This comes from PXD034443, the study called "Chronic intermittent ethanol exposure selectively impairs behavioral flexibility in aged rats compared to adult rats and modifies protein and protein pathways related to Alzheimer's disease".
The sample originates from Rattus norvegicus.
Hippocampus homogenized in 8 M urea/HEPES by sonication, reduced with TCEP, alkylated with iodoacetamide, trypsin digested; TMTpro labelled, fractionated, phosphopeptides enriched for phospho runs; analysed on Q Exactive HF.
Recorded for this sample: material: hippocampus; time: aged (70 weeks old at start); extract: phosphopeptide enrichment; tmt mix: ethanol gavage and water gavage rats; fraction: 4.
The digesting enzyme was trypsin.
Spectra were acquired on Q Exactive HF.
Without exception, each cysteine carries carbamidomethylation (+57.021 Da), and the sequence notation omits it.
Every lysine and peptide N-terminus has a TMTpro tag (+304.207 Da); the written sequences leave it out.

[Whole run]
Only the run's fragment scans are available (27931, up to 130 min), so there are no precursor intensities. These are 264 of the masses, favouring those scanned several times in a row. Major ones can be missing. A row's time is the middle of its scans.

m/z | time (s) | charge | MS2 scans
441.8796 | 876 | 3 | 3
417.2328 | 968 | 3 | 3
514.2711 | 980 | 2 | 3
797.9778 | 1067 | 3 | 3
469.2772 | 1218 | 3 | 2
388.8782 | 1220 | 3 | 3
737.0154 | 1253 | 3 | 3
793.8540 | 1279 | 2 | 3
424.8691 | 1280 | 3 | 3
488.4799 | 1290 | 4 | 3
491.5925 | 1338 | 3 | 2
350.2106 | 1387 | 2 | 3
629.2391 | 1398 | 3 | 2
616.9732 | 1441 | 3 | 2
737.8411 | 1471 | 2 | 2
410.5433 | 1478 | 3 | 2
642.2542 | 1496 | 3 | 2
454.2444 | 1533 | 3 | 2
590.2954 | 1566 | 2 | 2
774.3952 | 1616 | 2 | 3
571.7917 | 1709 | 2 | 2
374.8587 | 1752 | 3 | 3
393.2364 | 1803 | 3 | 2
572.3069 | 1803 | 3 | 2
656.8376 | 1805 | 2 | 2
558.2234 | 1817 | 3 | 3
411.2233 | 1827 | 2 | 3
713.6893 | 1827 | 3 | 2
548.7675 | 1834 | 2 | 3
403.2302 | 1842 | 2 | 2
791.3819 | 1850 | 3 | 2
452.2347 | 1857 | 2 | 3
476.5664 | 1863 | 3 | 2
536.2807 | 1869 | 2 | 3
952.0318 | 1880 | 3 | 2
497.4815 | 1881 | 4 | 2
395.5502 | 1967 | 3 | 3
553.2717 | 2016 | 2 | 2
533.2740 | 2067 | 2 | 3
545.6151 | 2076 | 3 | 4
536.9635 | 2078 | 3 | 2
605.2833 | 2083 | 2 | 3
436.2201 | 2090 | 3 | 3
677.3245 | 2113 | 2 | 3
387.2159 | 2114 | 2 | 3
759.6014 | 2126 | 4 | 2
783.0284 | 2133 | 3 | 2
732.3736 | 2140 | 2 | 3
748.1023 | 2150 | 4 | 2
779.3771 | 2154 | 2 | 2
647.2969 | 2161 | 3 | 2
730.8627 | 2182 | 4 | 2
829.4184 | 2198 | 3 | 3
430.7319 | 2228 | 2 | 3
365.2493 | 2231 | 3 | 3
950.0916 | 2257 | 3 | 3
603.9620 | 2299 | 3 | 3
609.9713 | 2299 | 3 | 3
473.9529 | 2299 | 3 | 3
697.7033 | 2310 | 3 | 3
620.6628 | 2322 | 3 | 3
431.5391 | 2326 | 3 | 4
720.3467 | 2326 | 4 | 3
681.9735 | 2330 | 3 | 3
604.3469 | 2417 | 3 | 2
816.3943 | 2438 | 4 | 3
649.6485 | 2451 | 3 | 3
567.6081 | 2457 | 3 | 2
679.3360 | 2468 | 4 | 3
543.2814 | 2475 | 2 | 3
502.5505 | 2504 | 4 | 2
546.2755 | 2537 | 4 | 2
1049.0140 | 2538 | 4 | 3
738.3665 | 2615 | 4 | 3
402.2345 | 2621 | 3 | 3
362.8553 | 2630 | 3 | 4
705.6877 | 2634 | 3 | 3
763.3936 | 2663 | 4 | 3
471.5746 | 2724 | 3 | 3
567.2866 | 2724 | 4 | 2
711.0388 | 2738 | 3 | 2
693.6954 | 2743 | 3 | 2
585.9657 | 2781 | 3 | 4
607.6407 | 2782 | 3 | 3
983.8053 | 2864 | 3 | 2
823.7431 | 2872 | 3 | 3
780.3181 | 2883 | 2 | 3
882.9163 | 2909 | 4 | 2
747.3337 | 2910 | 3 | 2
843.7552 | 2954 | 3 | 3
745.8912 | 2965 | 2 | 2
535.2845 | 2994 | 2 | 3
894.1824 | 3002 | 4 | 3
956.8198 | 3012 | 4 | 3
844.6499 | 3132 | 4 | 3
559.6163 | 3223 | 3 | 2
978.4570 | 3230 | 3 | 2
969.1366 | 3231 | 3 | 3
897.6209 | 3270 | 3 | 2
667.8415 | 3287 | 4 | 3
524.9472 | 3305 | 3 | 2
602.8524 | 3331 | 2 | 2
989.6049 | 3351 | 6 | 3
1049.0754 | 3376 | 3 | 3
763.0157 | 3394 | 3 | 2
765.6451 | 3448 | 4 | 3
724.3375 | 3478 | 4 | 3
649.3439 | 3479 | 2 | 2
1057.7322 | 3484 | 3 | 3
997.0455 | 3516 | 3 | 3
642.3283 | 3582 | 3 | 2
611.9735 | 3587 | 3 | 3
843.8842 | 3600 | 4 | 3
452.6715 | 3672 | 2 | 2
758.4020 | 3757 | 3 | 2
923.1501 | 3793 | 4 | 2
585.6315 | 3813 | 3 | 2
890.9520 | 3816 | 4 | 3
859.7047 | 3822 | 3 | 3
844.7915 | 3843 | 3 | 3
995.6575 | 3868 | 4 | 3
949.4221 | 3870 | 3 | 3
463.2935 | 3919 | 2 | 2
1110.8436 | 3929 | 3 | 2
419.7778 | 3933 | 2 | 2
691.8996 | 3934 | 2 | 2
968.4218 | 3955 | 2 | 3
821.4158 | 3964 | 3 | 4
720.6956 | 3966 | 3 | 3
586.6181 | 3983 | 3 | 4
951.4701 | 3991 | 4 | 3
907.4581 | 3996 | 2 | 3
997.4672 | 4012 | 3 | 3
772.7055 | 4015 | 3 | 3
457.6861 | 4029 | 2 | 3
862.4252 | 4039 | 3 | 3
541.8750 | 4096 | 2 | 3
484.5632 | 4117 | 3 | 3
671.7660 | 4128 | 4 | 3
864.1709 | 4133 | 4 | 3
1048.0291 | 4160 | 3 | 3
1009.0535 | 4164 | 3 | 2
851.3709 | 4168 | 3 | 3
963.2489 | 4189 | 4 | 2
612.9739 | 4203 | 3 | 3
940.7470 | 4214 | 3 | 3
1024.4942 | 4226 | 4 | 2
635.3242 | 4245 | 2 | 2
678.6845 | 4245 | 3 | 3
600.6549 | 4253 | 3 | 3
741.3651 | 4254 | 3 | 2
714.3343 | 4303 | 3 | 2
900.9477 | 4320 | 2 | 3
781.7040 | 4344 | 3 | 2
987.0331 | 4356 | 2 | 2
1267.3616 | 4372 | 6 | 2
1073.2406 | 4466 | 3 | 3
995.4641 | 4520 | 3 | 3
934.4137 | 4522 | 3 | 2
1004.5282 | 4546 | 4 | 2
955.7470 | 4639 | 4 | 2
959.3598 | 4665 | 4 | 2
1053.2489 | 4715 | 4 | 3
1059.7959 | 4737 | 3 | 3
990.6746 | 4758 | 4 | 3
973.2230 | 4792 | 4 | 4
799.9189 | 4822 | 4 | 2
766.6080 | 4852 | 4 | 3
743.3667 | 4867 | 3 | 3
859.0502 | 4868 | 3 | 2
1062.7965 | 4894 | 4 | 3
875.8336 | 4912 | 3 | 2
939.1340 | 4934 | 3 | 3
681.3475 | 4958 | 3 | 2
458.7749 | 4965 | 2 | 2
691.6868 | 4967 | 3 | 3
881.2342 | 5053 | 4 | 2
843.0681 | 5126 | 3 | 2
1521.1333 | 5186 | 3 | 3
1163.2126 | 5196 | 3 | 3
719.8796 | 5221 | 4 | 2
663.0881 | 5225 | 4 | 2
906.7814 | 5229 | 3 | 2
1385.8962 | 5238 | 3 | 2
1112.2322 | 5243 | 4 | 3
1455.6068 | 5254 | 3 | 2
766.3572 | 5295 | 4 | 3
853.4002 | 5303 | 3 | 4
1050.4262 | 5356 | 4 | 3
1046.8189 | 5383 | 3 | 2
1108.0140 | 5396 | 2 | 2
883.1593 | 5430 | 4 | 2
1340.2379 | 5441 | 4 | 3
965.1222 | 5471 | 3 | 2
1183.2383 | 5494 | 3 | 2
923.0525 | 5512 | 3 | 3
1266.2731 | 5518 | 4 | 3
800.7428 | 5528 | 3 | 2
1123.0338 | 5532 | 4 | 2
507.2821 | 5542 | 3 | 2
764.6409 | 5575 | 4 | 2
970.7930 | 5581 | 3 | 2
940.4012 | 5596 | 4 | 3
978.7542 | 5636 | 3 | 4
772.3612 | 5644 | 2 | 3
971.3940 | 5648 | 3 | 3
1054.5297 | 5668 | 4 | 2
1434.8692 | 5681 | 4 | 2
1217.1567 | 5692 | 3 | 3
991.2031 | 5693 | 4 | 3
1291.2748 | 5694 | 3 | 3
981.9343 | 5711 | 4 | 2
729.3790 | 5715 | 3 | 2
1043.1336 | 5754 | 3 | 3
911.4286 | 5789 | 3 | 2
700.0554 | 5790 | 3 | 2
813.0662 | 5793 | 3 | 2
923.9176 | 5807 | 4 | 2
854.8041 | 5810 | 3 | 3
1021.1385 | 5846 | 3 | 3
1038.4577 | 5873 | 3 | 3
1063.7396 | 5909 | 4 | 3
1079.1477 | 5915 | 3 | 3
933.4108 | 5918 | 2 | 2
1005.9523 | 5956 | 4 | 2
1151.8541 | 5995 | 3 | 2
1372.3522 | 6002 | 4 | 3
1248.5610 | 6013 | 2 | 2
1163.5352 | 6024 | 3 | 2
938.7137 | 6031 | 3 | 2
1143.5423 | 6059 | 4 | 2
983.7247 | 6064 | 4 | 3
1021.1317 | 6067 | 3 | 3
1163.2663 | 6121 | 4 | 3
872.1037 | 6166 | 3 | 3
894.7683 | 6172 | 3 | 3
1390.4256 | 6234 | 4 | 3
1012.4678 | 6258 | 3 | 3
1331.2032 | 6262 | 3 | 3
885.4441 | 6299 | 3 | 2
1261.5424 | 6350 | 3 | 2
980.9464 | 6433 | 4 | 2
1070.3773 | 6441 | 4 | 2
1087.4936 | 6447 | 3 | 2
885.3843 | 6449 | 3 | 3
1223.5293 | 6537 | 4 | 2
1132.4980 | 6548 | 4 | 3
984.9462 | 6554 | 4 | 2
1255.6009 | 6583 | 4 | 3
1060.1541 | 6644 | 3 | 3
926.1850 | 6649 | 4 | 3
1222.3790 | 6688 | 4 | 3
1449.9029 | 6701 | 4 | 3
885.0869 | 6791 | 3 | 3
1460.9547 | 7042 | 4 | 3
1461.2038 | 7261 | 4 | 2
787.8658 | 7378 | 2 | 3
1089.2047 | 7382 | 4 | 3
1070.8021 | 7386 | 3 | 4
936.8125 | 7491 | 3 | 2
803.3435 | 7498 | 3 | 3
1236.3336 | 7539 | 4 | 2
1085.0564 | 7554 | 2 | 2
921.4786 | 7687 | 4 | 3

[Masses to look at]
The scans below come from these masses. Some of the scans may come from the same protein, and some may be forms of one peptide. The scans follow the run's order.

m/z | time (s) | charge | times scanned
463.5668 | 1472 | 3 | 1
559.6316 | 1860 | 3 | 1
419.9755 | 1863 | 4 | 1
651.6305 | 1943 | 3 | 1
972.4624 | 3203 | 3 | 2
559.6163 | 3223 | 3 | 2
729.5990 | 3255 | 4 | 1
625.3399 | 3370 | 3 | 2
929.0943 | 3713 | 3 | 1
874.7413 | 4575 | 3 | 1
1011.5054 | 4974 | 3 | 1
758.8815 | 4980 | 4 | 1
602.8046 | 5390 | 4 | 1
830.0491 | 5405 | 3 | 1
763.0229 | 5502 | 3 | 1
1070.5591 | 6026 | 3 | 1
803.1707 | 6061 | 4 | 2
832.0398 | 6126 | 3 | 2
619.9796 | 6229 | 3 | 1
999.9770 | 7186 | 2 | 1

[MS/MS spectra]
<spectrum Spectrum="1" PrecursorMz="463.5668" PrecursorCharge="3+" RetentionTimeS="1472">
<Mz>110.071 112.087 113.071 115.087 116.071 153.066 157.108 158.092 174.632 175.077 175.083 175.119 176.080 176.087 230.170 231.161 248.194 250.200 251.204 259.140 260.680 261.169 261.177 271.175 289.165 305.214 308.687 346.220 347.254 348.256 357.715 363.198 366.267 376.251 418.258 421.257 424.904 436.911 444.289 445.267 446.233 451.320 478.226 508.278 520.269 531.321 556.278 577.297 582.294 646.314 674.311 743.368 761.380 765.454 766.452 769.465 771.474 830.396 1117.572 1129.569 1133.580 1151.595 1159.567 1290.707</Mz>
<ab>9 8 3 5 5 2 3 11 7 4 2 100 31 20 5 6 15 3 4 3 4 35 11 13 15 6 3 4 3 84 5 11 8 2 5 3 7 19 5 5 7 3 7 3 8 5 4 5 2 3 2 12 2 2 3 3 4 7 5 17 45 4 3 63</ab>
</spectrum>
Candidate peptides:
- RSPS[Phospho]VDSTR (prob. 75%)
- RS[Phospho]PSVDSTR (prob. 25%)
Too few site-determining ions to place the modification firmly.
Identified fragments, taking the likeliest candidate:
- imm R-NH3, 112.087
- y1-H2O, 157.108
- y1-NH3, 158.092
- y1, 175.119
- b1++, 231.161
- y2-NH3, 259.140
- intact tag, 305.214
- b4-H3PO4++, 357.715
- y3, 363.198
- y4, 478.226
- b7-H3PO4++, 508.278
- b2-NH3, 531.321
- y5, 577.297
- y6-H3PO4, 646.314
- y7-H3PO4, 743.368
- y8-H3PO4, 830.396

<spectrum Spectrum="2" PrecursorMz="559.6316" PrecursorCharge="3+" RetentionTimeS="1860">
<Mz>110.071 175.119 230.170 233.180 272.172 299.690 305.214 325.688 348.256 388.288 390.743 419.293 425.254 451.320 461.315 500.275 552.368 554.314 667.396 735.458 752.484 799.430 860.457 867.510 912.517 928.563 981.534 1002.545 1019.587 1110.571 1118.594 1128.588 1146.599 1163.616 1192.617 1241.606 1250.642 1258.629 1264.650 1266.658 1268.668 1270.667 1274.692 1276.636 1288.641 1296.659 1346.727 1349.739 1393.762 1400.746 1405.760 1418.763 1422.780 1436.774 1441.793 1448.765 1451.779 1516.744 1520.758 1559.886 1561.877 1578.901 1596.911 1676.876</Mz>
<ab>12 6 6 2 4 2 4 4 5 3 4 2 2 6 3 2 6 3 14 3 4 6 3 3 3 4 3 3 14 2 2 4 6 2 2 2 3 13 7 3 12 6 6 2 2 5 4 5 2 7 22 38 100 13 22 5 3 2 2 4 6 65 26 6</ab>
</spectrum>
Candidate peptides:
- RHS[Phospho]LSCTK (prob. 90%)
Identified fragments:
- imm H, 110.071
- b2++, 299.690
- intact tag, 305.214
- b4-H3PO4++, 390.743
- y1, 451.320
- b1, 461.315
- y2, 552.368
- b3-H3PO4, 667.396
- y4, 799.430
- b5-H3PO4, 867.510
- y5, 912.517
- y6-H3PO4, 981.534
- y7-H3PO4, 1118.594
- b7-H3PO4, 1128.588
- parent, 1676.876

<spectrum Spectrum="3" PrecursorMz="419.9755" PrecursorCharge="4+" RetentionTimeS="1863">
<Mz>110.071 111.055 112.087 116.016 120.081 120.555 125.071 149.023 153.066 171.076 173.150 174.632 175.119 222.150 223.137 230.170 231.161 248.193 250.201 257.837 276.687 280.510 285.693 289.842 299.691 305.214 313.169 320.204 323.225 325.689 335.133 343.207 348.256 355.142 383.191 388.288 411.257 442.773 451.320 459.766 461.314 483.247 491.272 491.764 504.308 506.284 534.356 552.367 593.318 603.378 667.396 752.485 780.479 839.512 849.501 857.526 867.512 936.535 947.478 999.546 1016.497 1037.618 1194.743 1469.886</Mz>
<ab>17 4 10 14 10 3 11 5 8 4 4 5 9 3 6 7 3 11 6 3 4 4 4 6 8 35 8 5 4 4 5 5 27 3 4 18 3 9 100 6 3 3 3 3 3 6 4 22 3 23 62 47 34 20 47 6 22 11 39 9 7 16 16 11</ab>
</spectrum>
The same neutral mass as scan 2, in a different charge state and at about the same time. Recurring here: scan 2's b1, b2++, y1 and y2.
Candidate peptides:
- RHS[Phospho]LSCTK (prob. 65%)
- RHSLS[Phospho]CTK (prob. 30%)
Too few site-determining ions to place the modification firmly.
Identified fragments, taking the likeliest candidate:
- imm H, 110.071
- imm R-NH3, 112.087
- b1++, 231.161
- y2++, 276.687
- b2++, 299.691
- intact tag, 305.214
- b3++, 383.191
- y1, 451.320
- b1, 461.314
- b5++, 483.247
- y6-H3PO4++, 491.272
- y2-H2O, 534.356
- y2, 552.367
- b3-H3PO4, 667.396
- b4-H3PO4, 780.479
- b5-H3PO4, 867.512
- b5-H2O, 947.478

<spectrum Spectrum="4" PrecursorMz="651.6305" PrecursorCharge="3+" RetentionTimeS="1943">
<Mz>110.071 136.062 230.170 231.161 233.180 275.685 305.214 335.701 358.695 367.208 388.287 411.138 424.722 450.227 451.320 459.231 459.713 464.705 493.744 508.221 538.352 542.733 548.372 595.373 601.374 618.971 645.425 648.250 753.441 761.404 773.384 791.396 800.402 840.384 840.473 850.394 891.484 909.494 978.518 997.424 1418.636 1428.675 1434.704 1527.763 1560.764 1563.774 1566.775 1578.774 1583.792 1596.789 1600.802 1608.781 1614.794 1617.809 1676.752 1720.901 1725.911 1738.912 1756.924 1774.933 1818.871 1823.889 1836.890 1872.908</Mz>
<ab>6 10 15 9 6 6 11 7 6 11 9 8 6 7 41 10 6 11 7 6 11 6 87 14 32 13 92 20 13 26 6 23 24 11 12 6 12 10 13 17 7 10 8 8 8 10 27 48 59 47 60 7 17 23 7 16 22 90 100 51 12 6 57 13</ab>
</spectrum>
Candidate peptides:
- RAS[Phospho]CSS[Phospho]STGGSK (prob. 40%)
- RAS[Phospho]CS[Phospho]SSTGGSK (prob. 30%)
- RASCS[Phospho]S[Phospho]STGGSK (prob. 25%)
Too few site-determining ions to place the modification firmly.
Identified fragments, taking the likeliest candidate:
- b1++, 231.161
- intact tag, 305.214
- b5-H3PO4++, 424.722
- y1, 451.320
- b5-H2O++, 464.705
- b6-H3PO4++, 508.221
- y2, 538.352
- y3, 595.373
- b3-H3PO4, 601.374
- parent-H3PO4+++, 618.971
- y5, 753.441
- b4-H3PO4, 761.404
- y6, 840.473
- y7-H3PO4, 909.494

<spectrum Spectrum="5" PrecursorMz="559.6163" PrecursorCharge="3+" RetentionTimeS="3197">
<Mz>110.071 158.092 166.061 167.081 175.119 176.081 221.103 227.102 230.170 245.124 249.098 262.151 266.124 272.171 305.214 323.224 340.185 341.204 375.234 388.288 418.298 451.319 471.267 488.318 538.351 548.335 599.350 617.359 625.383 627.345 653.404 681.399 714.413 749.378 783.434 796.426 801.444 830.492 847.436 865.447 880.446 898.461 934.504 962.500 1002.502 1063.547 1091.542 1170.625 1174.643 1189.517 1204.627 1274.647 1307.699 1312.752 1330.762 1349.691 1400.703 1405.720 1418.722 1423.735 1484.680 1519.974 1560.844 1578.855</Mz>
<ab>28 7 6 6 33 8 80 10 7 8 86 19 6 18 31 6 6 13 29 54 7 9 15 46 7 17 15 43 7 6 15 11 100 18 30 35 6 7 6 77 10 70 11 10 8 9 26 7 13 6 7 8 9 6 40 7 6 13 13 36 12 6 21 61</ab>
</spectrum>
Candidate peptides:
- NNS[Phospho]FVNEIISR (prob. 95%)
Identified fragments:
- y1-NH3, 158.092
- y1, 175.119
- y2-NH3, 245.124
- y2, 262.151
- intact tag, 305.214
- y3, 375.234
- y4, 488.318
- y5-H2O, 599.350
- y5, 617.359
- b6-H3PO4, 962.500
- b7-H3PO4, 1091.542
- b7, 1189.517
- b8-H3PO4, 1204.627

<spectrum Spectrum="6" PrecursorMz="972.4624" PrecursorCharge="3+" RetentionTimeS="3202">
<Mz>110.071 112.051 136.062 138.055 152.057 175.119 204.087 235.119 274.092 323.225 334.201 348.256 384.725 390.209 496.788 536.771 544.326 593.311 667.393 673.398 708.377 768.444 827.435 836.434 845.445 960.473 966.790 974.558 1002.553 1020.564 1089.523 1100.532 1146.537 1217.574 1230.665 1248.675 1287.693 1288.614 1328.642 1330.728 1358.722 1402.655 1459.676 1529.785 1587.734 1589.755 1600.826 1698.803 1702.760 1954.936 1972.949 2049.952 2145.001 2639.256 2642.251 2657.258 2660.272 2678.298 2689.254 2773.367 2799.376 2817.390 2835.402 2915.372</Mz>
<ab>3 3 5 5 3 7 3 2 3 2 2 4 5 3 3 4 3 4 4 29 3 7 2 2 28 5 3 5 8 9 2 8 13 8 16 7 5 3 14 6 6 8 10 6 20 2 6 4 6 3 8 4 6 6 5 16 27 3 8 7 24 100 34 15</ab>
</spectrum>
Candidate peptides:
- HRS[Phospho]TPHLDGAGGGAAGEDGDLGLGSAR (prob. 85%)
- HRST[Phospho]PHLDGAGGGAAGEDGDLGLGSAR (prob. 15%)
Too few site-determining ions to place the modification firmly.
Identified fragments, taking the likeliest candidate:
- imm H, 110.071
- y1, 175.119
- PH internal, 235.119
- b3-H3PO4++, 334.201
- b4-H3PO4++, 384.725
- y4, 390.209
- b3-H3PO4, 667.393
- y7, 673.398
- b11-H3PO4++, 708.377
- b4-H3PO4, 768.444
- y9-H2O, 827.435
- b15-H3PO4++, 836.434
- y9, 845.445
- y10, 960.473
- parent-NH3+++, 966.790
- b6-H3PO4, 1002.553
- y11, 1089.523
- b6, 1100.532
- y12, 1146.537
- y13, 1217.574
- b8-H3PO4, 1230.665
- b9-H3PO4, 1287.693
- y14, 1288.614
- b8, 1328.642
- b10-H3PO4, 1358.722
- y16, 1402.655
- y17, 1459.676
- b13-H3PO4, 1529.785
- y19, 1587.734
- b14-H3PO4, 1600.826
- b14, 1698.803
- y20, 1702.760
- b18-H3PO4, 1972.949
- y23, 2049.952
- b20-H3PO4, 2145.001
- parent, 2915.372

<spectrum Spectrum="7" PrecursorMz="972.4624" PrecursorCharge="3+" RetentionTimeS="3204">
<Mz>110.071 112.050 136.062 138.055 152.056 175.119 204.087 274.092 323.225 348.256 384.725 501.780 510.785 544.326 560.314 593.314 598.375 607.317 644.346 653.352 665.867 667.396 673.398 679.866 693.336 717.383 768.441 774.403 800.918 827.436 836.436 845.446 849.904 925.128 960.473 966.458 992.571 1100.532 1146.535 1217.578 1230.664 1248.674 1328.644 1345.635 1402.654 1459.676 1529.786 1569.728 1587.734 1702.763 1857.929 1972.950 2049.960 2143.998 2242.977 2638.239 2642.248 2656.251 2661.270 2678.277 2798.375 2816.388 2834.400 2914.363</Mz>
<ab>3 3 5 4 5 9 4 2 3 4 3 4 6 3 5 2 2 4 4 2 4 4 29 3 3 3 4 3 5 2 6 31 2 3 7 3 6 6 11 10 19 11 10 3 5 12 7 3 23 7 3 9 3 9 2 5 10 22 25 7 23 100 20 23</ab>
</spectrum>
Same precursor as scan 6 and at about the same time. A modification may sit on another residue here, which would move the fragments between the two sites. The peaks in common include scan 6's y10, y12, y13, y16, y17, y19, y20 and y23.
Candidate peptides:
- HRST[Phospho]PHLDGAGGGAAGEDGDLGLGSAR (prob. 60%)
- HRS[Phospho]TPHLDGAGGGAAGEDGDLGLGSAR (prob. 40%)
Too few site-determining ions to place the modification firmly.
Identified fragments, taking the likeliest candidate:
- imm H, 110.071
- y1, 175.119
- b4-H3PO4++, 384.725
- b6-H3PO4++, 501.780
- y6, 560.314
- b2, 598.375
- b7++, 607.317
- b9-H3PO4++, 644.346
- b3-H2O, 667.396
- y7, 673.398
- b10-H3PO4++, 679.866
- b9++, 693.336
- b4-H3PO4, 768.441
- b14-H3PO4++, 800.918
- y9-H2O, 827.436
- b15-H3PO4++, 836.436
- y9, 845.446
- b14++, 849.904
- y10, 960.473
- parent-H2O+++, 966.458
- b6, 1100.532
- y12, 1146.535
- y13, 1217.578
- b8-H3PO4, 1230.664
- b8, 1328.644
- y15, 1345.635
- y16, 1402.654
- y17, 1459.676
- b13-H3PO4, 1529.786
- y19-H2O, 1569.728
- y19, 1587.734
- y20, 1702.763
- b17-H3PO4, 1857.929
- b18-H3PO4, 1972.950
- y23, 2049.960
- b20, 2242.977

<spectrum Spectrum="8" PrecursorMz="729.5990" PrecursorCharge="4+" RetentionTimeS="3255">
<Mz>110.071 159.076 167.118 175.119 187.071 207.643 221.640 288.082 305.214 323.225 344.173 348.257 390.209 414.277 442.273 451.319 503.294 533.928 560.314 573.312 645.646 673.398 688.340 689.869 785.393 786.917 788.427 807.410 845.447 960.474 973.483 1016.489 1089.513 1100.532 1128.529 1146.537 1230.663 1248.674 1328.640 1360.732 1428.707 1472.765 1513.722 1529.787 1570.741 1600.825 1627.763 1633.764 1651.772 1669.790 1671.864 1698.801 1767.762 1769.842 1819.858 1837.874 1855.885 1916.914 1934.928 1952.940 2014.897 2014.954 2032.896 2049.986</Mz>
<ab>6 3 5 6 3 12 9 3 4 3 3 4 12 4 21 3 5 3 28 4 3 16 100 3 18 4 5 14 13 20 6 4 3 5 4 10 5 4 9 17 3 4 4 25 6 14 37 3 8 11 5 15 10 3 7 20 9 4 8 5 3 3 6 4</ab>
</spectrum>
Same neutral mass as scan 6, in a different charge state. A modification may sit on another residue here, which would move the fragments between the two sites. Recurring here: that scan's b14, y1, y4, y7, y9, y10, y11 and y12.
Candidate peptides:
- HRST[Phospho]PHLDGAGGGAAGEDGDLGLGSAR (prob. 60%)
- HRS[Phospho]TPHLDGAGGGAAGEDGDLGLGSAR (prob. 40%)
Too few site-determining ions to place the modification firmly.
Identified fragments, taking the likeliest candidate:
- imm H, 110.071
- SA internal, 159.076
- y1, 175.119
- GE internal, 187.071
- b1++, 221.640
- DGD internal, 288.082
- intact tag, 305.214
- y4, 390.209
- a1, 414.277
- b1, 442.273
- y5, 503.294
- y6, 560.314
- y7, 673.398
- y8, 788.427
- y9, 845.447
- y10, 960.474
- y11, 1089.513
- b6, 1100.532
- y12-H2O, 1128.529
- y12, 1146.537
- b8-H3PO4, 1230.663
- b8, 1328.640
- b12-H3PO4, 1472.765
- b11, 1513.722
- b13-H3PO4, 1529.787
- b12, 1570.741
- b14-H3PO4, 1600.825
- b13, 1627.763
- b15-H3PO4, 1671.864
- b14, 1698.801
- b15, 1769.842

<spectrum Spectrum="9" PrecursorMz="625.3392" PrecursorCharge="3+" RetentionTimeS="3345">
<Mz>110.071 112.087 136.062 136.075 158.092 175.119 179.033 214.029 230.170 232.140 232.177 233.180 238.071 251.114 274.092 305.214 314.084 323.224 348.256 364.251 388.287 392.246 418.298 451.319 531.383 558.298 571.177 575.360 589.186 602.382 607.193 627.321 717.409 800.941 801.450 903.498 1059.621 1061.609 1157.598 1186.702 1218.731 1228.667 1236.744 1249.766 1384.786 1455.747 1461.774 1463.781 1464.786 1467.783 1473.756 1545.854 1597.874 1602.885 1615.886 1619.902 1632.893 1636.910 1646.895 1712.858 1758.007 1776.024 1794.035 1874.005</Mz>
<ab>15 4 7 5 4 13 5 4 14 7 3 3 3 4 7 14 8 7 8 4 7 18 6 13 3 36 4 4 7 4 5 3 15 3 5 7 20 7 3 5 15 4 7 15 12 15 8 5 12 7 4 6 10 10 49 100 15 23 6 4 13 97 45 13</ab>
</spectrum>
Candidate peptides:
- SPLDKS[Phospho]PTQGR (prob. 98%)
Identified fragments:
- imm R-NH3, 112.087
- y1-NH3, 158.092
- y1, 175.119
- y2, 232.140
- intact tag, 305.214
- a1, 364.251
- b1, 392.246
- y5, 558.298
- b5++, 575.360
- b3, 602.382
- y6-H3PO4, 627.321
- b4, 717.409
- y7-H3PO4, 1059.621
- y7, 1157.598
- b6-H3PO4, 1218.731
- y10-H3PO4, 1384.786
- parent, 1874.005

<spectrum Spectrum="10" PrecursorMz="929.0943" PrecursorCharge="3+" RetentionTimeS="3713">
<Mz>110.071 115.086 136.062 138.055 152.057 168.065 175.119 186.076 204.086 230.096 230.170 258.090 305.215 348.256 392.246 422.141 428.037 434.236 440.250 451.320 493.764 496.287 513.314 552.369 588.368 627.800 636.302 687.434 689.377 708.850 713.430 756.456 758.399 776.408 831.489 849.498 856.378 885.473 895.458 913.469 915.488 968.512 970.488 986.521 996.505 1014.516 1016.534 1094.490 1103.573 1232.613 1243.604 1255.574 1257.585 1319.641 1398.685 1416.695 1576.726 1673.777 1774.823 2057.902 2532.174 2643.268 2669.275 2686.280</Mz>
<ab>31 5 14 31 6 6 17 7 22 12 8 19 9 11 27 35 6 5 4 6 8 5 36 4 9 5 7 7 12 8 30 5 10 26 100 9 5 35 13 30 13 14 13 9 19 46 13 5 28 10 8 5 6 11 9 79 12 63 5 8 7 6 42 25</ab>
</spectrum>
Candidate peptides:
- SVS[Phospho]ESHTPCPSESTSDTVPLQR (prob. 85%)
- SVSES[Phospho]HTPCPSESTSDTVPLQR (prob. 10%)
Too few site-determining ions to place the modification firmly.
Identified fragments, taking the likeliest candidate:
- imm H, 110.071
- y1, 175.119
- PC-CO internal, 230.096
- PC internal, 258.090
- intact tag, 305.215
- b1, 392.246
- y4-NH3, 496.287
- y4, 513.314
- b9-H3PO4++, 636.302
- b4-H3PO4, 689.377
- y13++, 708.850
- y6, 713.430
- b5-H3PO4, 776.408
- b5-H2O, 856.378
- b6-H3PO4, 913.469
- y8, 915.488
- b7-H3PO4, 1014.516
- y9, 1016.534
- b7-H2O, 1094.490
- y10, 1103.573
- y11, 1232.613
- y12, 1319.641
- y13-H2O, 1398.685
- y13, 1416.695
- y14, 1576.726
- y15, 1673.777
- y16, 1774.823

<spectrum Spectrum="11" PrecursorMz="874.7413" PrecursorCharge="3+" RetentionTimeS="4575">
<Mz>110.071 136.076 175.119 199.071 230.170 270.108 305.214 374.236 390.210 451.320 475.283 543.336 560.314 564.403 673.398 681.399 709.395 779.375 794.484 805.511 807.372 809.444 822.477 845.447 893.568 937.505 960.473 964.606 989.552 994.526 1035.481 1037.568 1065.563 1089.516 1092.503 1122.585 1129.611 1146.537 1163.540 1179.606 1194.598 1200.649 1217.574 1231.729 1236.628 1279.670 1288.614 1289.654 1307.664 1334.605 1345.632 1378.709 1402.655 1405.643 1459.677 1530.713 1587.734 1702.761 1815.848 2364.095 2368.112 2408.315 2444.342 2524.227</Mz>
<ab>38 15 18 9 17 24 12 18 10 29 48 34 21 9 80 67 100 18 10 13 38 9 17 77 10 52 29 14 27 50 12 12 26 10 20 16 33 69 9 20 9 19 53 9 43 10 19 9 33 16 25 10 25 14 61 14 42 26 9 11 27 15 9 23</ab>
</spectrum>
Against scan 6, the neutral mass is about 293.16 Da lighter. Shared peaks include that scan's y11, y12, y13, y14, y16, y17, y19 and y20. Shifted by that mass: that scan's b6 to 807.372 (b4 here), b8 to 1035.481 (b6 here), b14 to 1405.643 (b12 here).
Candidate peptides:
- S[Phospho]TPHLDGAGGGAAGEDGDLGLGSAR (prob. 65%)
- ST[Phospho]PHLDGAGGGAAGEDGDLGLGSAR (prob. 35%)
Too few site-determining ions to place the modification firmly.
Identified fragments, taking the likeliest candidate:
- imm H, 110.071
- y1, 175.119
- intact tag, 305.214
- y4, 390.210
- b2-H3PO4, 475.283
- y6, 560.314
- y7, 673.398
- b4-H3PO4, 709.395
- a4, 779.375
- b4, 807.372
- b5-H3PO4, 822.477
- y9, 845.447
- b6-H3PO4, 937.505
- y10, 960.473
- b7-H3PO4, 994.526
- b6, 1035.481
- b8-H3PO4, 1065.563
- y11, 1089.516
- b7, 1092.503
- b9-H3PO4, 1122.585
- y12, 1146.537
- b8, 1163.540
- b10-H3PO4, 1179.606
- y13, 1217.574
- b11-H3PO4, 1236.628
- y14, 1288.614
- b12-H3PO4, 1307.664
- b11, 1334.605
- y15, 1345.632
- b13-H3PO4, 1378.709
- y16, 1402.655
- b12, 1405.643
- y17, 1459.677
- y18, 1530.713
- y19, 1587.734
- y20, 1702.761
- y21, 1815.848

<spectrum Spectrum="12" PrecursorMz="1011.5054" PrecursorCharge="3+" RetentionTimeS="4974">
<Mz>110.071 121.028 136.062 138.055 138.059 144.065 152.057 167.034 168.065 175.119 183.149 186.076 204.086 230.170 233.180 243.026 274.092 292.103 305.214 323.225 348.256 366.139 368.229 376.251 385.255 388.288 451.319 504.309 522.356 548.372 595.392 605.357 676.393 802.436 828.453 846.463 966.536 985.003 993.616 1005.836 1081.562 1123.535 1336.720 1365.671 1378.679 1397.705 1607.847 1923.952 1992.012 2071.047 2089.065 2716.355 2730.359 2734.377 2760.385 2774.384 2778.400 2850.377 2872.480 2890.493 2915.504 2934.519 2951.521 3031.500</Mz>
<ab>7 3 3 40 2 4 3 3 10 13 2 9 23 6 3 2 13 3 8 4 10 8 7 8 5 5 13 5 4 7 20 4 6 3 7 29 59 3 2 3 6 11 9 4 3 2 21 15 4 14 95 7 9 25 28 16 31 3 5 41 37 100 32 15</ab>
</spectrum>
Candidate peptides:
- AQTAT[Phospho]SPPTADRDAALN[Deamidated]GQGEPIPLR (prob. 90%)
Identified fragments:
- y1, 175.119
- intact tag, 305.214
- a1, 348.256
- y3-NH3, 368.229
- b1, 376.251
- y3, 385.255
- b2, 504.309
- y5, 595.392
- b3, 605.357
- b4, 676.393
- b6-H3PO4, 846.463
- y9, 966.536
- b17-H3PO4++, 985.003
- parent-NH3+++, 1005.836
- y10, 1081.562
- y13, 1336.720
- y15, 1607.847
- y19, 1992.012
- y20-H2O, 2071.047
- y20, 2089.065

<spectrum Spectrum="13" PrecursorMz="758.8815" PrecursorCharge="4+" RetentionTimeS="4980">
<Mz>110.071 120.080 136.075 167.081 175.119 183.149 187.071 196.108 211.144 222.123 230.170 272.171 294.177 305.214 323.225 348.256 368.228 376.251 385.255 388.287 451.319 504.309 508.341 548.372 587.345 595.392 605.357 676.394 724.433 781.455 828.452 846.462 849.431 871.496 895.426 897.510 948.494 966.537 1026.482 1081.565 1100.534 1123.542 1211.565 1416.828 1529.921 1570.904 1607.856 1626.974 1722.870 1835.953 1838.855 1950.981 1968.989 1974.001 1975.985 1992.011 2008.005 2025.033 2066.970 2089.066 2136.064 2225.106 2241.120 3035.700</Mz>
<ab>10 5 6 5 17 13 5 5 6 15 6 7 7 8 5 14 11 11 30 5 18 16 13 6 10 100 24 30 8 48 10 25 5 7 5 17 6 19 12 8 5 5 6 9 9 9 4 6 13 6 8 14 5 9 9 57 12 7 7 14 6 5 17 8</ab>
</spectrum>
Same neutral mass as scan 12, at another charge and at about the same time. A modification may sit on another residue here, which would move the fragments between the two sites. Recurring here: scan 12's y1, y3, y5, y9, y10, y15, y19 and y20.
Candidate peptides:
- AQTATS[Phospho]PPTADRDAALN[Deamidated]GQGEPIPLR (prob. 90%)
Identified fragments:
- y1, 175.119
- PI-CO internal, 183.149
- AD internal, 187.071
- PI internal, 211.144
- intact tag, 305.214
- a1, 348.256
- y3-NH3, 368.228
- b1, 376.251
- y3, 385.255
- b2, 504.309
- b3-H2O, 587.345
- y5, 595.392
- b3, 605.357
- b4, 676.394
- y6, 724.433
- y7, 781.455
- b6-H3PO4, 846.462
- y9, 966.537
- y10, 1081.565
- y15, 1607.856
- y16, 1722.870
- b15, 1838.855
- b17-H3PO4, 1968.989
- y19-H2O, 1974.001
- y19, 1992.011
- b17, 2066.970
- y20, 2089.066

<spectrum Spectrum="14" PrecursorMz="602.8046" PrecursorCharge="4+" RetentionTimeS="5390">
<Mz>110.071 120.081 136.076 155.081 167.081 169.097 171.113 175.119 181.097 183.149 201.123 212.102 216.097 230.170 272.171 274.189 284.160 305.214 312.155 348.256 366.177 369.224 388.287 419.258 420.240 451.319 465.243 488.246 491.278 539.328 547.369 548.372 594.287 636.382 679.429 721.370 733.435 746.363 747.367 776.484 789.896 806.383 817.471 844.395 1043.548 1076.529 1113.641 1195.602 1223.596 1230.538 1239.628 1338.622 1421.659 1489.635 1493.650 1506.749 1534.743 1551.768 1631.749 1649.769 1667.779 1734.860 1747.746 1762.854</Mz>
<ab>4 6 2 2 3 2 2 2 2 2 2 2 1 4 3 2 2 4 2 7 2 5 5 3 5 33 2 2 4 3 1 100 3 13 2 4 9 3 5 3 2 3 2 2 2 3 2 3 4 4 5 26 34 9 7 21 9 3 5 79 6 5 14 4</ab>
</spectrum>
Candidate peptides:
- DAEADRNFDT[Phospho]LDLPK (prob. 99%)
Identified fragments:
- imm F, 120.081
- intact tag, 305.214
- b1, 420.240
- y1, 451.319
- b2, 491.278
- y2, 548.372
- y4, 776.484
- b5, 806.383
- b7, 1076.529
- a8, 1195.602
- b8, 1223.596
- b9, 1338.622
- b10-H3PO4, 1421.659
- b11-H3PO4, 1534.743
- b12-H3PO4, 1649.769
- b12, 1747.746
- b13-H3PO4, 1762.854

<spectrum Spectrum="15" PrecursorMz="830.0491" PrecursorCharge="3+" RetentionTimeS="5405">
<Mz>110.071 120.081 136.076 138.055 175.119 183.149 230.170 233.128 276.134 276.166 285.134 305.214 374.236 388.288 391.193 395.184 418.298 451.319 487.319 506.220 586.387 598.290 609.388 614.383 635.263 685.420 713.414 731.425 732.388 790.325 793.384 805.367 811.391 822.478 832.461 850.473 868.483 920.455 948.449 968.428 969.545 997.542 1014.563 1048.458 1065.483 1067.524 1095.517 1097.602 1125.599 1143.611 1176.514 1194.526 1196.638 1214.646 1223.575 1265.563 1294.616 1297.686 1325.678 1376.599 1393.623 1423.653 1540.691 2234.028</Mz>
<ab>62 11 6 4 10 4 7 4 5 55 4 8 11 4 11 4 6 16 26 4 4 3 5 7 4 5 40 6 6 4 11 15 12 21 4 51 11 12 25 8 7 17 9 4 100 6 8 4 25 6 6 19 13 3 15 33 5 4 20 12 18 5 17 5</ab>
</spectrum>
Candidate peptides:
- S[Phospho]LPEHFQAEPYGLEDDTR (prob. 99%)
Identified fragments:
- imm H, 110.071
- imm F, 120.081
- imm Y, 136.076
- y1, 175.119
- FQ internal, 276.134
- y2, 276.166
- HF internal, 285.134
- intact tag, 305.214
- y3, 391.193
- b2-H3PO4, 487.319
- y4, 506.220
- y5, 635.263
- b4-H3PO4, 713.414
- b4-H2O, 793.384
- y7, 805.367
- b4, 811.391
- b5-H3PO4, 850.473
- a5, 920.455
- b5, 948.449
- y8, 968.428
- b6-H3PO4, 997.542
- y9-NH3, 1048.458
- y9, 1065.483
- a6, 1067.524
- b6, 1095.517
- b7-H3PO4, 1125.599
- y10-H2O, 1176.514
- y10, 1194.526
- b8-H3PO4, 1196.638
- b7, 1223.575
- y11, 1265.563
- b8, 1294.616
- b9-H3PO4, 1325.678
- y12-NH3, 1376.599
- y12, 1393.623
- b9, 1423.653
- y13, 1540.691

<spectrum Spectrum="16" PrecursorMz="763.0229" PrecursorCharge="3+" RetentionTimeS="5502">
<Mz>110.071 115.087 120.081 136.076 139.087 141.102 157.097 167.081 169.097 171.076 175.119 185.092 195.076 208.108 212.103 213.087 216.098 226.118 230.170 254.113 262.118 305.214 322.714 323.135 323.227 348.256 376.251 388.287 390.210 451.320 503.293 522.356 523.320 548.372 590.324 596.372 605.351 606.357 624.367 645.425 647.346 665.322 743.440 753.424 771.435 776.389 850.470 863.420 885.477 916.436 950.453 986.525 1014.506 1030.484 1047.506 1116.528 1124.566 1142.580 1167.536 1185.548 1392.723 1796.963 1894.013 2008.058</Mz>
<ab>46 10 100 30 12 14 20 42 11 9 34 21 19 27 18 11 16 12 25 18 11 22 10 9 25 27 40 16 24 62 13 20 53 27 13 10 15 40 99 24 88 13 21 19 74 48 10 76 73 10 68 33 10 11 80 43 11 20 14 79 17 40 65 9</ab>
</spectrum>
Candidate peptides:
- AFTFNTSS[Phospho]PSSEGSLSQR (prob. 75%)
- AFTFNTS[Phospho]SPSSEGSLSQR (prob. 20%)
Too few site-determining ions to place the modification firmly.
Identified fragments, taking the likeliest candidate:
- imm F, 120.081
- PS-CO internal, 157.097
- PS-H2O internal, 167.081
- y1, 175.119
- PS internal, 185.092
- NT internal, 216.098
- FN internal, 262.118
- intact tag, 305.214
- a1, 348.256
- b1, 376.251
- y3, 390.210
- y4, 503.293
- b2, 523.320
- y5, 590.324
- a3, 596.372
- b3-H2O, 606.357
- b3, 624.367
- y6, 647.346
- a4, 743.440
- b4-H2O, 753.424
- b4, 771.435
- y7, 776.389
- y8, 863.420
- b5, 885.477
- y9, 950.453
- b6, 986.525
- y10-NH3, 1030.484
- y10, 1047.506
- y11-H3PO4, 1116.528
- b8-H3PO4, 1142.580

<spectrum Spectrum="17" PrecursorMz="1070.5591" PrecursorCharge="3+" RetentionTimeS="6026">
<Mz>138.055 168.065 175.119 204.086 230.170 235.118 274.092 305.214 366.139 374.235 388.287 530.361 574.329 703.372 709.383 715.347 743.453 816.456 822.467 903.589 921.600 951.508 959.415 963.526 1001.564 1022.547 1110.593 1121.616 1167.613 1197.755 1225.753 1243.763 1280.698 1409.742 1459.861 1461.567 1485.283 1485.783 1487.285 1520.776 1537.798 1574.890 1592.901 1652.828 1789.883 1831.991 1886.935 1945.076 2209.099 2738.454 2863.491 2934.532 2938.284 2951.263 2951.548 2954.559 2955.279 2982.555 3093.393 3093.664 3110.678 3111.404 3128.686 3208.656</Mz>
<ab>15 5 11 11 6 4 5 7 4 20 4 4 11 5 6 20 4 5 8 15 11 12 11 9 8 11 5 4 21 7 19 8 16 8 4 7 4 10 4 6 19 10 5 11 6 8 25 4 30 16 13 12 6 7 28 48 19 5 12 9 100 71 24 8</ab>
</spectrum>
Candidate peptides:
- S[Phospho]PKPGPAPHDQELGFFLETGLQR (prob. 99%)
Identified fragments:
- y1, 175.119
- intact tag, 305.214
- y5, 574.329
- y6, 703.372
- y7, 816.456
- b3-H3PO4, 903.589
- y8, 963.526
- b3, 1001.564
- y9, 1110.593
- y10, 1167.613
- b7-H3PO4, 1225.753
- y11, 1280.698
- y12, 1409.742
- b9-H3PO4, 1459.861
- y13-NH3, 1520.776
- y13, 1537.798
- b10-H3PO4, 1574.890
- y14, 1652.828
- y15, 1789.883
- b12-H3PO4, 1831.991
- y16, 1886.935
- b13-H3PO4, 1945.076
- y20, 2209.099
- y22, 2738.454

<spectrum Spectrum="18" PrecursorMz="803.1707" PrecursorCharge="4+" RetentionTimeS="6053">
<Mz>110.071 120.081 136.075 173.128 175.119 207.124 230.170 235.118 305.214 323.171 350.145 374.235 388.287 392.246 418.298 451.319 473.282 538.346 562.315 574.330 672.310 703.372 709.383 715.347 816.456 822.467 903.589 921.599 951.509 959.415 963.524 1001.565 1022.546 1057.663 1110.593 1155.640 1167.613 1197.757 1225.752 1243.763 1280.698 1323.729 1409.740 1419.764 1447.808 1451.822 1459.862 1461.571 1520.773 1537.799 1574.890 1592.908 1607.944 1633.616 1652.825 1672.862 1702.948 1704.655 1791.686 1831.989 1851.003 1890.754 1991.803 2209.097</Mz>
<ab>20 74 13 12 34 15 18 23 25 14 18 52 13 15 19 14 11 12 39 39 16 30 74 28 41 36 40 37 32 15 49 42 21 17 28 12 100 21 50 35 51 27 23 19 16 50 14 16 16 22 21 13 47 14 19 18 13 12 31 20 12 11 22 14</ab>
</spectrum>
Same neutral mass as scan 17, at another charge and at about the same time. Shared peaks include that scan's y8, y9, y10, y11, y12, y13, y14 and y20.
Candidate peptides:
- S[Phospho]PKPGPAPHDQELGFFLETGLQR (prob. 99%)
Identified fragments:
- imm H, 110.071
- imm F, 120.081
- y1, 175.119
- PH-CO internal, 207.124
- PH internal, 235.118
- intact tag, 305.214
- PGPA internal, 323.171
- PHD internal, 350.145
- y4, 473.282
- y5, 574.330
- y6, 703.372
- y7, 816.456
- b3-H3PO4, 903.589
- y8, 963.524
- b3, 1001.565
- b5-H3PO4, 1057.663
- y9, 1110.593
- b5, 1155.640
- y10, 1167.613
- b7-H3PO4, 1225.752
- y11, 1280.698
- b7, 1323.729
- y12, 1409.740
- b9-H3PO4, 1459.862
- y13-NH3, 1520.773
- y13, 1537.799
- b10-H3PO4, 1574.890
- y14, 1652.825
- b10, 1672.862
- b11-H3PO4, 1702.948
- b12-H3PO4, 1831.989
- y20, 2209.097

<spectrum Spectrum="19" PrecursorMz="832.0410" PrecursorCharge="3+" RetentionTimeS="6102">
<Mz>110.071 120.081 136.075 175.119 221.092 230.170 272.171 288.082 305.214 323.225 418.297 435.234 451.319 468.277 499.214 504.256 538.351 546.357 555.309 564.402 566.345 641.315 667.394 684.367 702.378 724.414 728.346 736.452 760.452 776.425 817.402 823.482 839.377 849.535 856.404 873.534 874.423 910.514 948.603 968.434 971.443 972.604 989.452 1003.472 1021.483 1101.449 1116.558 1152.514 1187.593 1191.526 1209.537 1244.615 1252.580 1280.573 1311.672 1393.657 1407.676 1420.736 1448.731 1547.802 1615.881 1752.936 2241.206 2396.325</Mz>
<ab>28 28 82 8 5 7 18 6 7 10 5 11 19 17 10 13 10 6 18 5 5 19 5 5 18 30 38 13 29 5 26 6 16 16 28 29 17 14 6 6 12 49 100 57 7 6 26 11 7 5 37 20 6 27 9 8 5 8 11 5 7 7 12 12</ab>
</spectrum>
Candidate peptides:
- YSFDGDYGALFQSHS[Phospho]YPR (prob. 99%)
Identified fragments:
- imm H, 110.071
- imm F, 120.081
- imm Y, 136.075
- y1, 175.119
- YG internal, 221.092
- y2, 272.171
- DGD internal, 288.082
- intact tag, 305.214
- y3, 435.234
- b1, 468.277
- y4-H3PO4, 504.256
- b2, 555.309
- y5-H3PO4, 641.315
- b3-H2O, 684.367
- b3, 702.378
- y6-H3PO4, 728.346
- b4, 817.402
- b5, 874.423
- b6-H2O, 971.443
- b6, 989.452
- y8-H3PO4, 1003.472
- y8, 1101.449
- y9-H3PO4, 1116.558
- b7, 1152.514
- y10-H3PO4, 1187.593
- b8-H2O, 1191.526
- b8, 1209.537
- y11-H3PO4, 1244.615
- a9, 1252.580
- b9, 1280.573
- b10, 1393.657
- y12-H3PO4, 1407.676

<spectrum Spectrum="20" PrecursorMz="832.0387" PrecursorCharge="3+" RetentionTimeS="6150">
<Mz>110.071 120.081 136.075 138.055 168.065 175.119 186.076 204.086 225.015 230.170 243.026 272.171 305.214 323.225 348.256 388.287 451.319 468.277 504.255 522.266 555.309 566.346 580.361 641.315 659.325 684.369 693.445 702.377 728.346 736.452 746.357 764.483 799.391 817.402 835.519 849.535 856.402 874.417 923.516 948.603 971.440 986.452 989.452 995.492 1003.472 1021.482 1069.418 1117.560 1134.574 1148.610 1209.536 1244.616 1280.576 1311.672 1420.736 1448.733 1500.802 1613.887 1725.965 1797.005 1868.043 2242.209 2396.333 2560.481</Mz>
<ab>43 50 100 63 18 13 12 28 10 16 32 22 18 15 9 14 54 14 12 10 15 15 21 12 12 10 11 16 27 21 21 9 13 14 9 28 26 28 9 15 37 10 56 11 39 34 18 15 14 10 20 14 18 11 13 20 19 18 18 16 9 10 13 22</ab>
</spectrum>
Same precursor as scan 19. A modification may sit on another residue here, which would move the fragments between the two sites. Recurring here: that scan's b3, b4, b5, b6, b8, b9, y1 and y2.
Candidate peptides:
- YSFDGDYGALFQS[Phospho]HSYPR (prob. 95%)
Identified fragments:
- imm H, 110.071
- imm F, 120.081
- imm Y, 136.075
- y1, 175.119
- y2, 272.171
- intact tag, 305.214
- b1, 468.277
- y4-H2O, 504.255
- y4, 522.266
- b2, 555.309
- y5-H2O, 641.315
- y5, 659.325
- b3-H2O, 684.369
- b3, 702.377
- y6-H3PO4, 728.346
- b4, 817.402
- b5, 874.417
- b6-H2O, 971.440
- b6, 989.452
- y8-H3PO4, 1003.472
- b8, 1209.536
- y11-H3PO4, 1244.616
- b9, 1280.576

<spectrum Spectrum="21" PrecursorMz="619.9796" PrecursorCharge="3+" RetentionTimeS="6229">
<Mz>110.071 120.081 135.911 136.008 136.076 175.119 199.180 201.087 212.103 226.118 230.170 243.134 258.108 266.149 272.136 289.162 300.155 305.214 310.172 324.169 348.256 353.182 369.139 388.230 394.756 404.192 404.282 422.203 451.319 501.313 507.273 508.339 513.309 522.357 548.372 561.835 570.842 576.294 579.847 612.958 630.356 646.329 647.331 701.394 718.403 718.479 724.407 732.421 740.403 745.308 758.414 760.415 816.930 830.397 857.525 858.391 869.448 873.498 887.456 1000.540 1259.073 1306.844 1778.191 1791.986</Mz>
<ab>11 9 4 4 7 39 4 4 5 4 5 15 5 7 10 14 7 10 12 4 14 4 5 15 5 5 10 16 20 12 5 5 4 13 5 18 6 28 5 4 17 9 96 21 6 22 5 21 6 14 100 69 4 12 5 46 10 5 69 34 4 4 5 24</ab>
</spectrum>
Candidate peptides:
- SDS[Phospho]ALLEGAELVNR (prob. 98%)
Identified fragments:
- y1, 175.119
- AE internal, 201.087
- LE internal, 243.134
- EGA internal, 258.108
- y2-NH3, 272.136
- y2, 289.162
- LEG internal, 300.155
- intact tag, 305.214
- y3, 388.230
- y4, 501.313
- b2, 507.273
- b3-H3PO4, 576.294
- y5, 630.356
- b4-H3PO4, 647.331
- y6, 701.394
- y7-H2O, 740.403
- b4, 745.308
- y7, 758.414
- b5-H3PO4, 760.415
- a5, 830.397
- b5, 858.391
- y8-H2O, 869.448
- b6-H3PO4, 873.498
- y8, 887.456
- y9, 1000.540

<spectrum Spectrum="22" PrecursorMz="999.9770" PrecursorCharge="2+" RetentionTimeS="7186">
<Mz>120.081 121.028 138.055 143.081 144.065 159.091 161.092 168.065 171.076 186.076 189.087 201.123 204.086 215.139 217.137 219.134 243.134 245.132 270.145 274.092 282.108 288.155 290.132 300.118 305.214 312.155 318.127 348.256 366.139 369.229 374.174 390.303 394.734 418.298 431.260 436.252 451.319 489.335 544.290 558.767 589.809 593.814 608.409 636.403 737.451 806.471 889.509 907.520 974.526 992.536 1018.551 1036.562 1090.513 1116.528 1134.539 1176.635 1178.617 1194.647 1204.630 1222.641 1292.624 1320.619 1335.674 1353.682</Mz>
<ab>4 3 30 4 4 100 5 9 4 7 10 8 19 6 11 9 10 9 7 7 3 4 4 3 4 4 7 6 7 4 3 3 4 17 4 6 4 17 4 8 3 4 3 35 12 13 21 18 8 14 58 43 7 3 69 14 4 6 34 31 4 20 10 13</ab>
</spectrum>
Candidate peptides:
- LAFTS[Phospho]TEWMLESTV (prob. 90%)
- LAFTST[Phospho]EWMLESTV (prob. 5%)
Too few site-determining ions to place the modification firmly.
Identified fragments, taking the likeliest candidate:
- imm F, 120.081
- imm W, 159.091
- ST-CO internal, 161.092
- ST-H2O internal, 171.076
- ST internal, 189.087
- y2-H2O, 201.123
- LE-CO internal, 215.139
- ML-CO internal, 217.137
- y2, 219.134
- LE internal, 243.134
- ML internal, 245.132
- y3-H2O, 288.155
- WM-CO internal, 290.132
- intact tag, 305.214
- WM internal, 318.127
- MLE internal, 374.174
- a1, 390.303
- b1, 418.298
- b2, 489.335
- a3, 608.409
- b3, 636.403
- b4, 737.451
- b5-H3PO4, 806.471
- b6-H3PO4, 907.520
- b7-H3PO4, 1036.562
- b7-H2O, 1116.528
- b7, 1134.539
- b8-H3PO4, 1222.641
- a8, 1292.624
- b8, 1320.619
- b9-H3PO4, 1353.682

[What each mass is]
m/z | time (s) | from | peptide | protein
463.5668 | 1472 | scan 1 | RSPS[Phospho]VDSTR (site uncertain) | Arvcf
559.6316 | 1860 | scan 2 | RHS[Phospho]LSCTK | Htt
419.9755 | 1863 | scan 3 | RHS[Phospho]LSCTK (site uncertain) | Htt
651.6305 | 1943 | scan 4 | RAS[Phospho]CSS[Phospho]STGGSK (site uncertain) | Gys1
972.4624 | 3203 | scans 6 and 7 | HRS[Phospho]TPHLDGAGGGAAGEDGDLGLGSAR (site uncertain) | Lrfn1
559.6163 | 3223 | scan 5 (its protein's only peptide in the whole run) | NNS[Phospho]FVNEIISR | Msh2 (rests on one peptide)
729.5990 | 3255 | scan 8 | HRST[Phospho]PHLDGAGGGAAGEDGDLGLGSAR (site uncertain) | Lrfn1
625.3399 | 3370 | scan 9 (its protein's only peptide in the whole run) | SPLDKS[Phospho]PTQGR | Bltp3a (rests on one peptide)
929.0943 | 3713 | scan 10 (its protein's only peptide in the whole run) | SVS[Phospho]ESHTPCPSESTSDTVPLQR (site uncertain) | Tbc1d22a (rests on one peptide)
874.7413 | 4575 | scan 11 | S[Phospho]TPHLDGAGGGAAGEDGDLGLGSAR (site uncertain) | Lrfn1
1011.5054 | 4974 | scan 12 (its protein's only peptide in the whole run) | AQTAT[Phospho]SPPTADRDAALN[Deamidated]GQGEPIPLR | Bltp3a (rests on one peptide)
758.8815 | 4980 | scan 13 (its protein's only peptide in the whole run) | AQTATS[Phospho]PPTADRDAALN[Deamidated]GQGEPIPLR | Bltp3a (rests on one peptide)
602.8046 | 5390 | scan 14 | DAEADRNFDT[Phospho]LDLPK | Arvcf
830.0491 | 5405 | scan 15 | S[Phospho]LPEHFQAEPYGLEDDTR | Arvcf
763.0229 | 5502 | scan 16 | AFTFNTSS[Phospho]PSSEGSLSQR (site uncertain) | Raf1
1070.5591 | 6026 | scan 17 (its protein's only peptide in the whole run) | S[Phospho]PKPGPAPHDQELGFFLETGLQR | Ttc7b (rests on one peptide)
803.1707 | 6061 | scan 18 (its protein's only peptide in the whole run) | S[Phospho]PKPGPAPHDQELGFFLETGLQR | Ttc7b (rests on one peptide)
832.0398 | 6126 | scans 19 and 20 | YSFDGDYGALFQSHS[Phospho]YPR | Lrfn1
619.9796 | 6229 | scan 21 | SDS[Phospho]ALLEGAELVNR | Htt
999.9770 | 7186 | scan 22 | LAFTS[Phospho]TEWMLESTV (site uncertain) | Lrfn1

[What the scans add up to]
- Scans 1, 14 and 15: 3 peptides of Splicing regulator ARVCF (Arvcf, B4F7F3). These scans cover residues 250-267, 343-351 and 628-642 of its 973 residues.
- Scans 2, 3 and 21: 2 peptides of Huntingtin (Htt, P51111). These scans cover residues 1831-1838 and 2082-2095 of its 3110 residues.
- Scans 6, 7, 8, 11, 19, 20 and 22: 4 peptides of Leucine-rich repeat and fibronectin type III domain-containing protein 1 (Lrfn1, P0C7J6). These scans cover residues 699-716, 724-750 and 753-766 of its 766 residues.
- Scans 9, 12 and 13: 2 peptides of Bridge-like lipid transfer protein family member 3A (Bltp3a, A0A8I5ZTR4). These scans cover residues 437-447 and 981-1006 of its 1447 residues.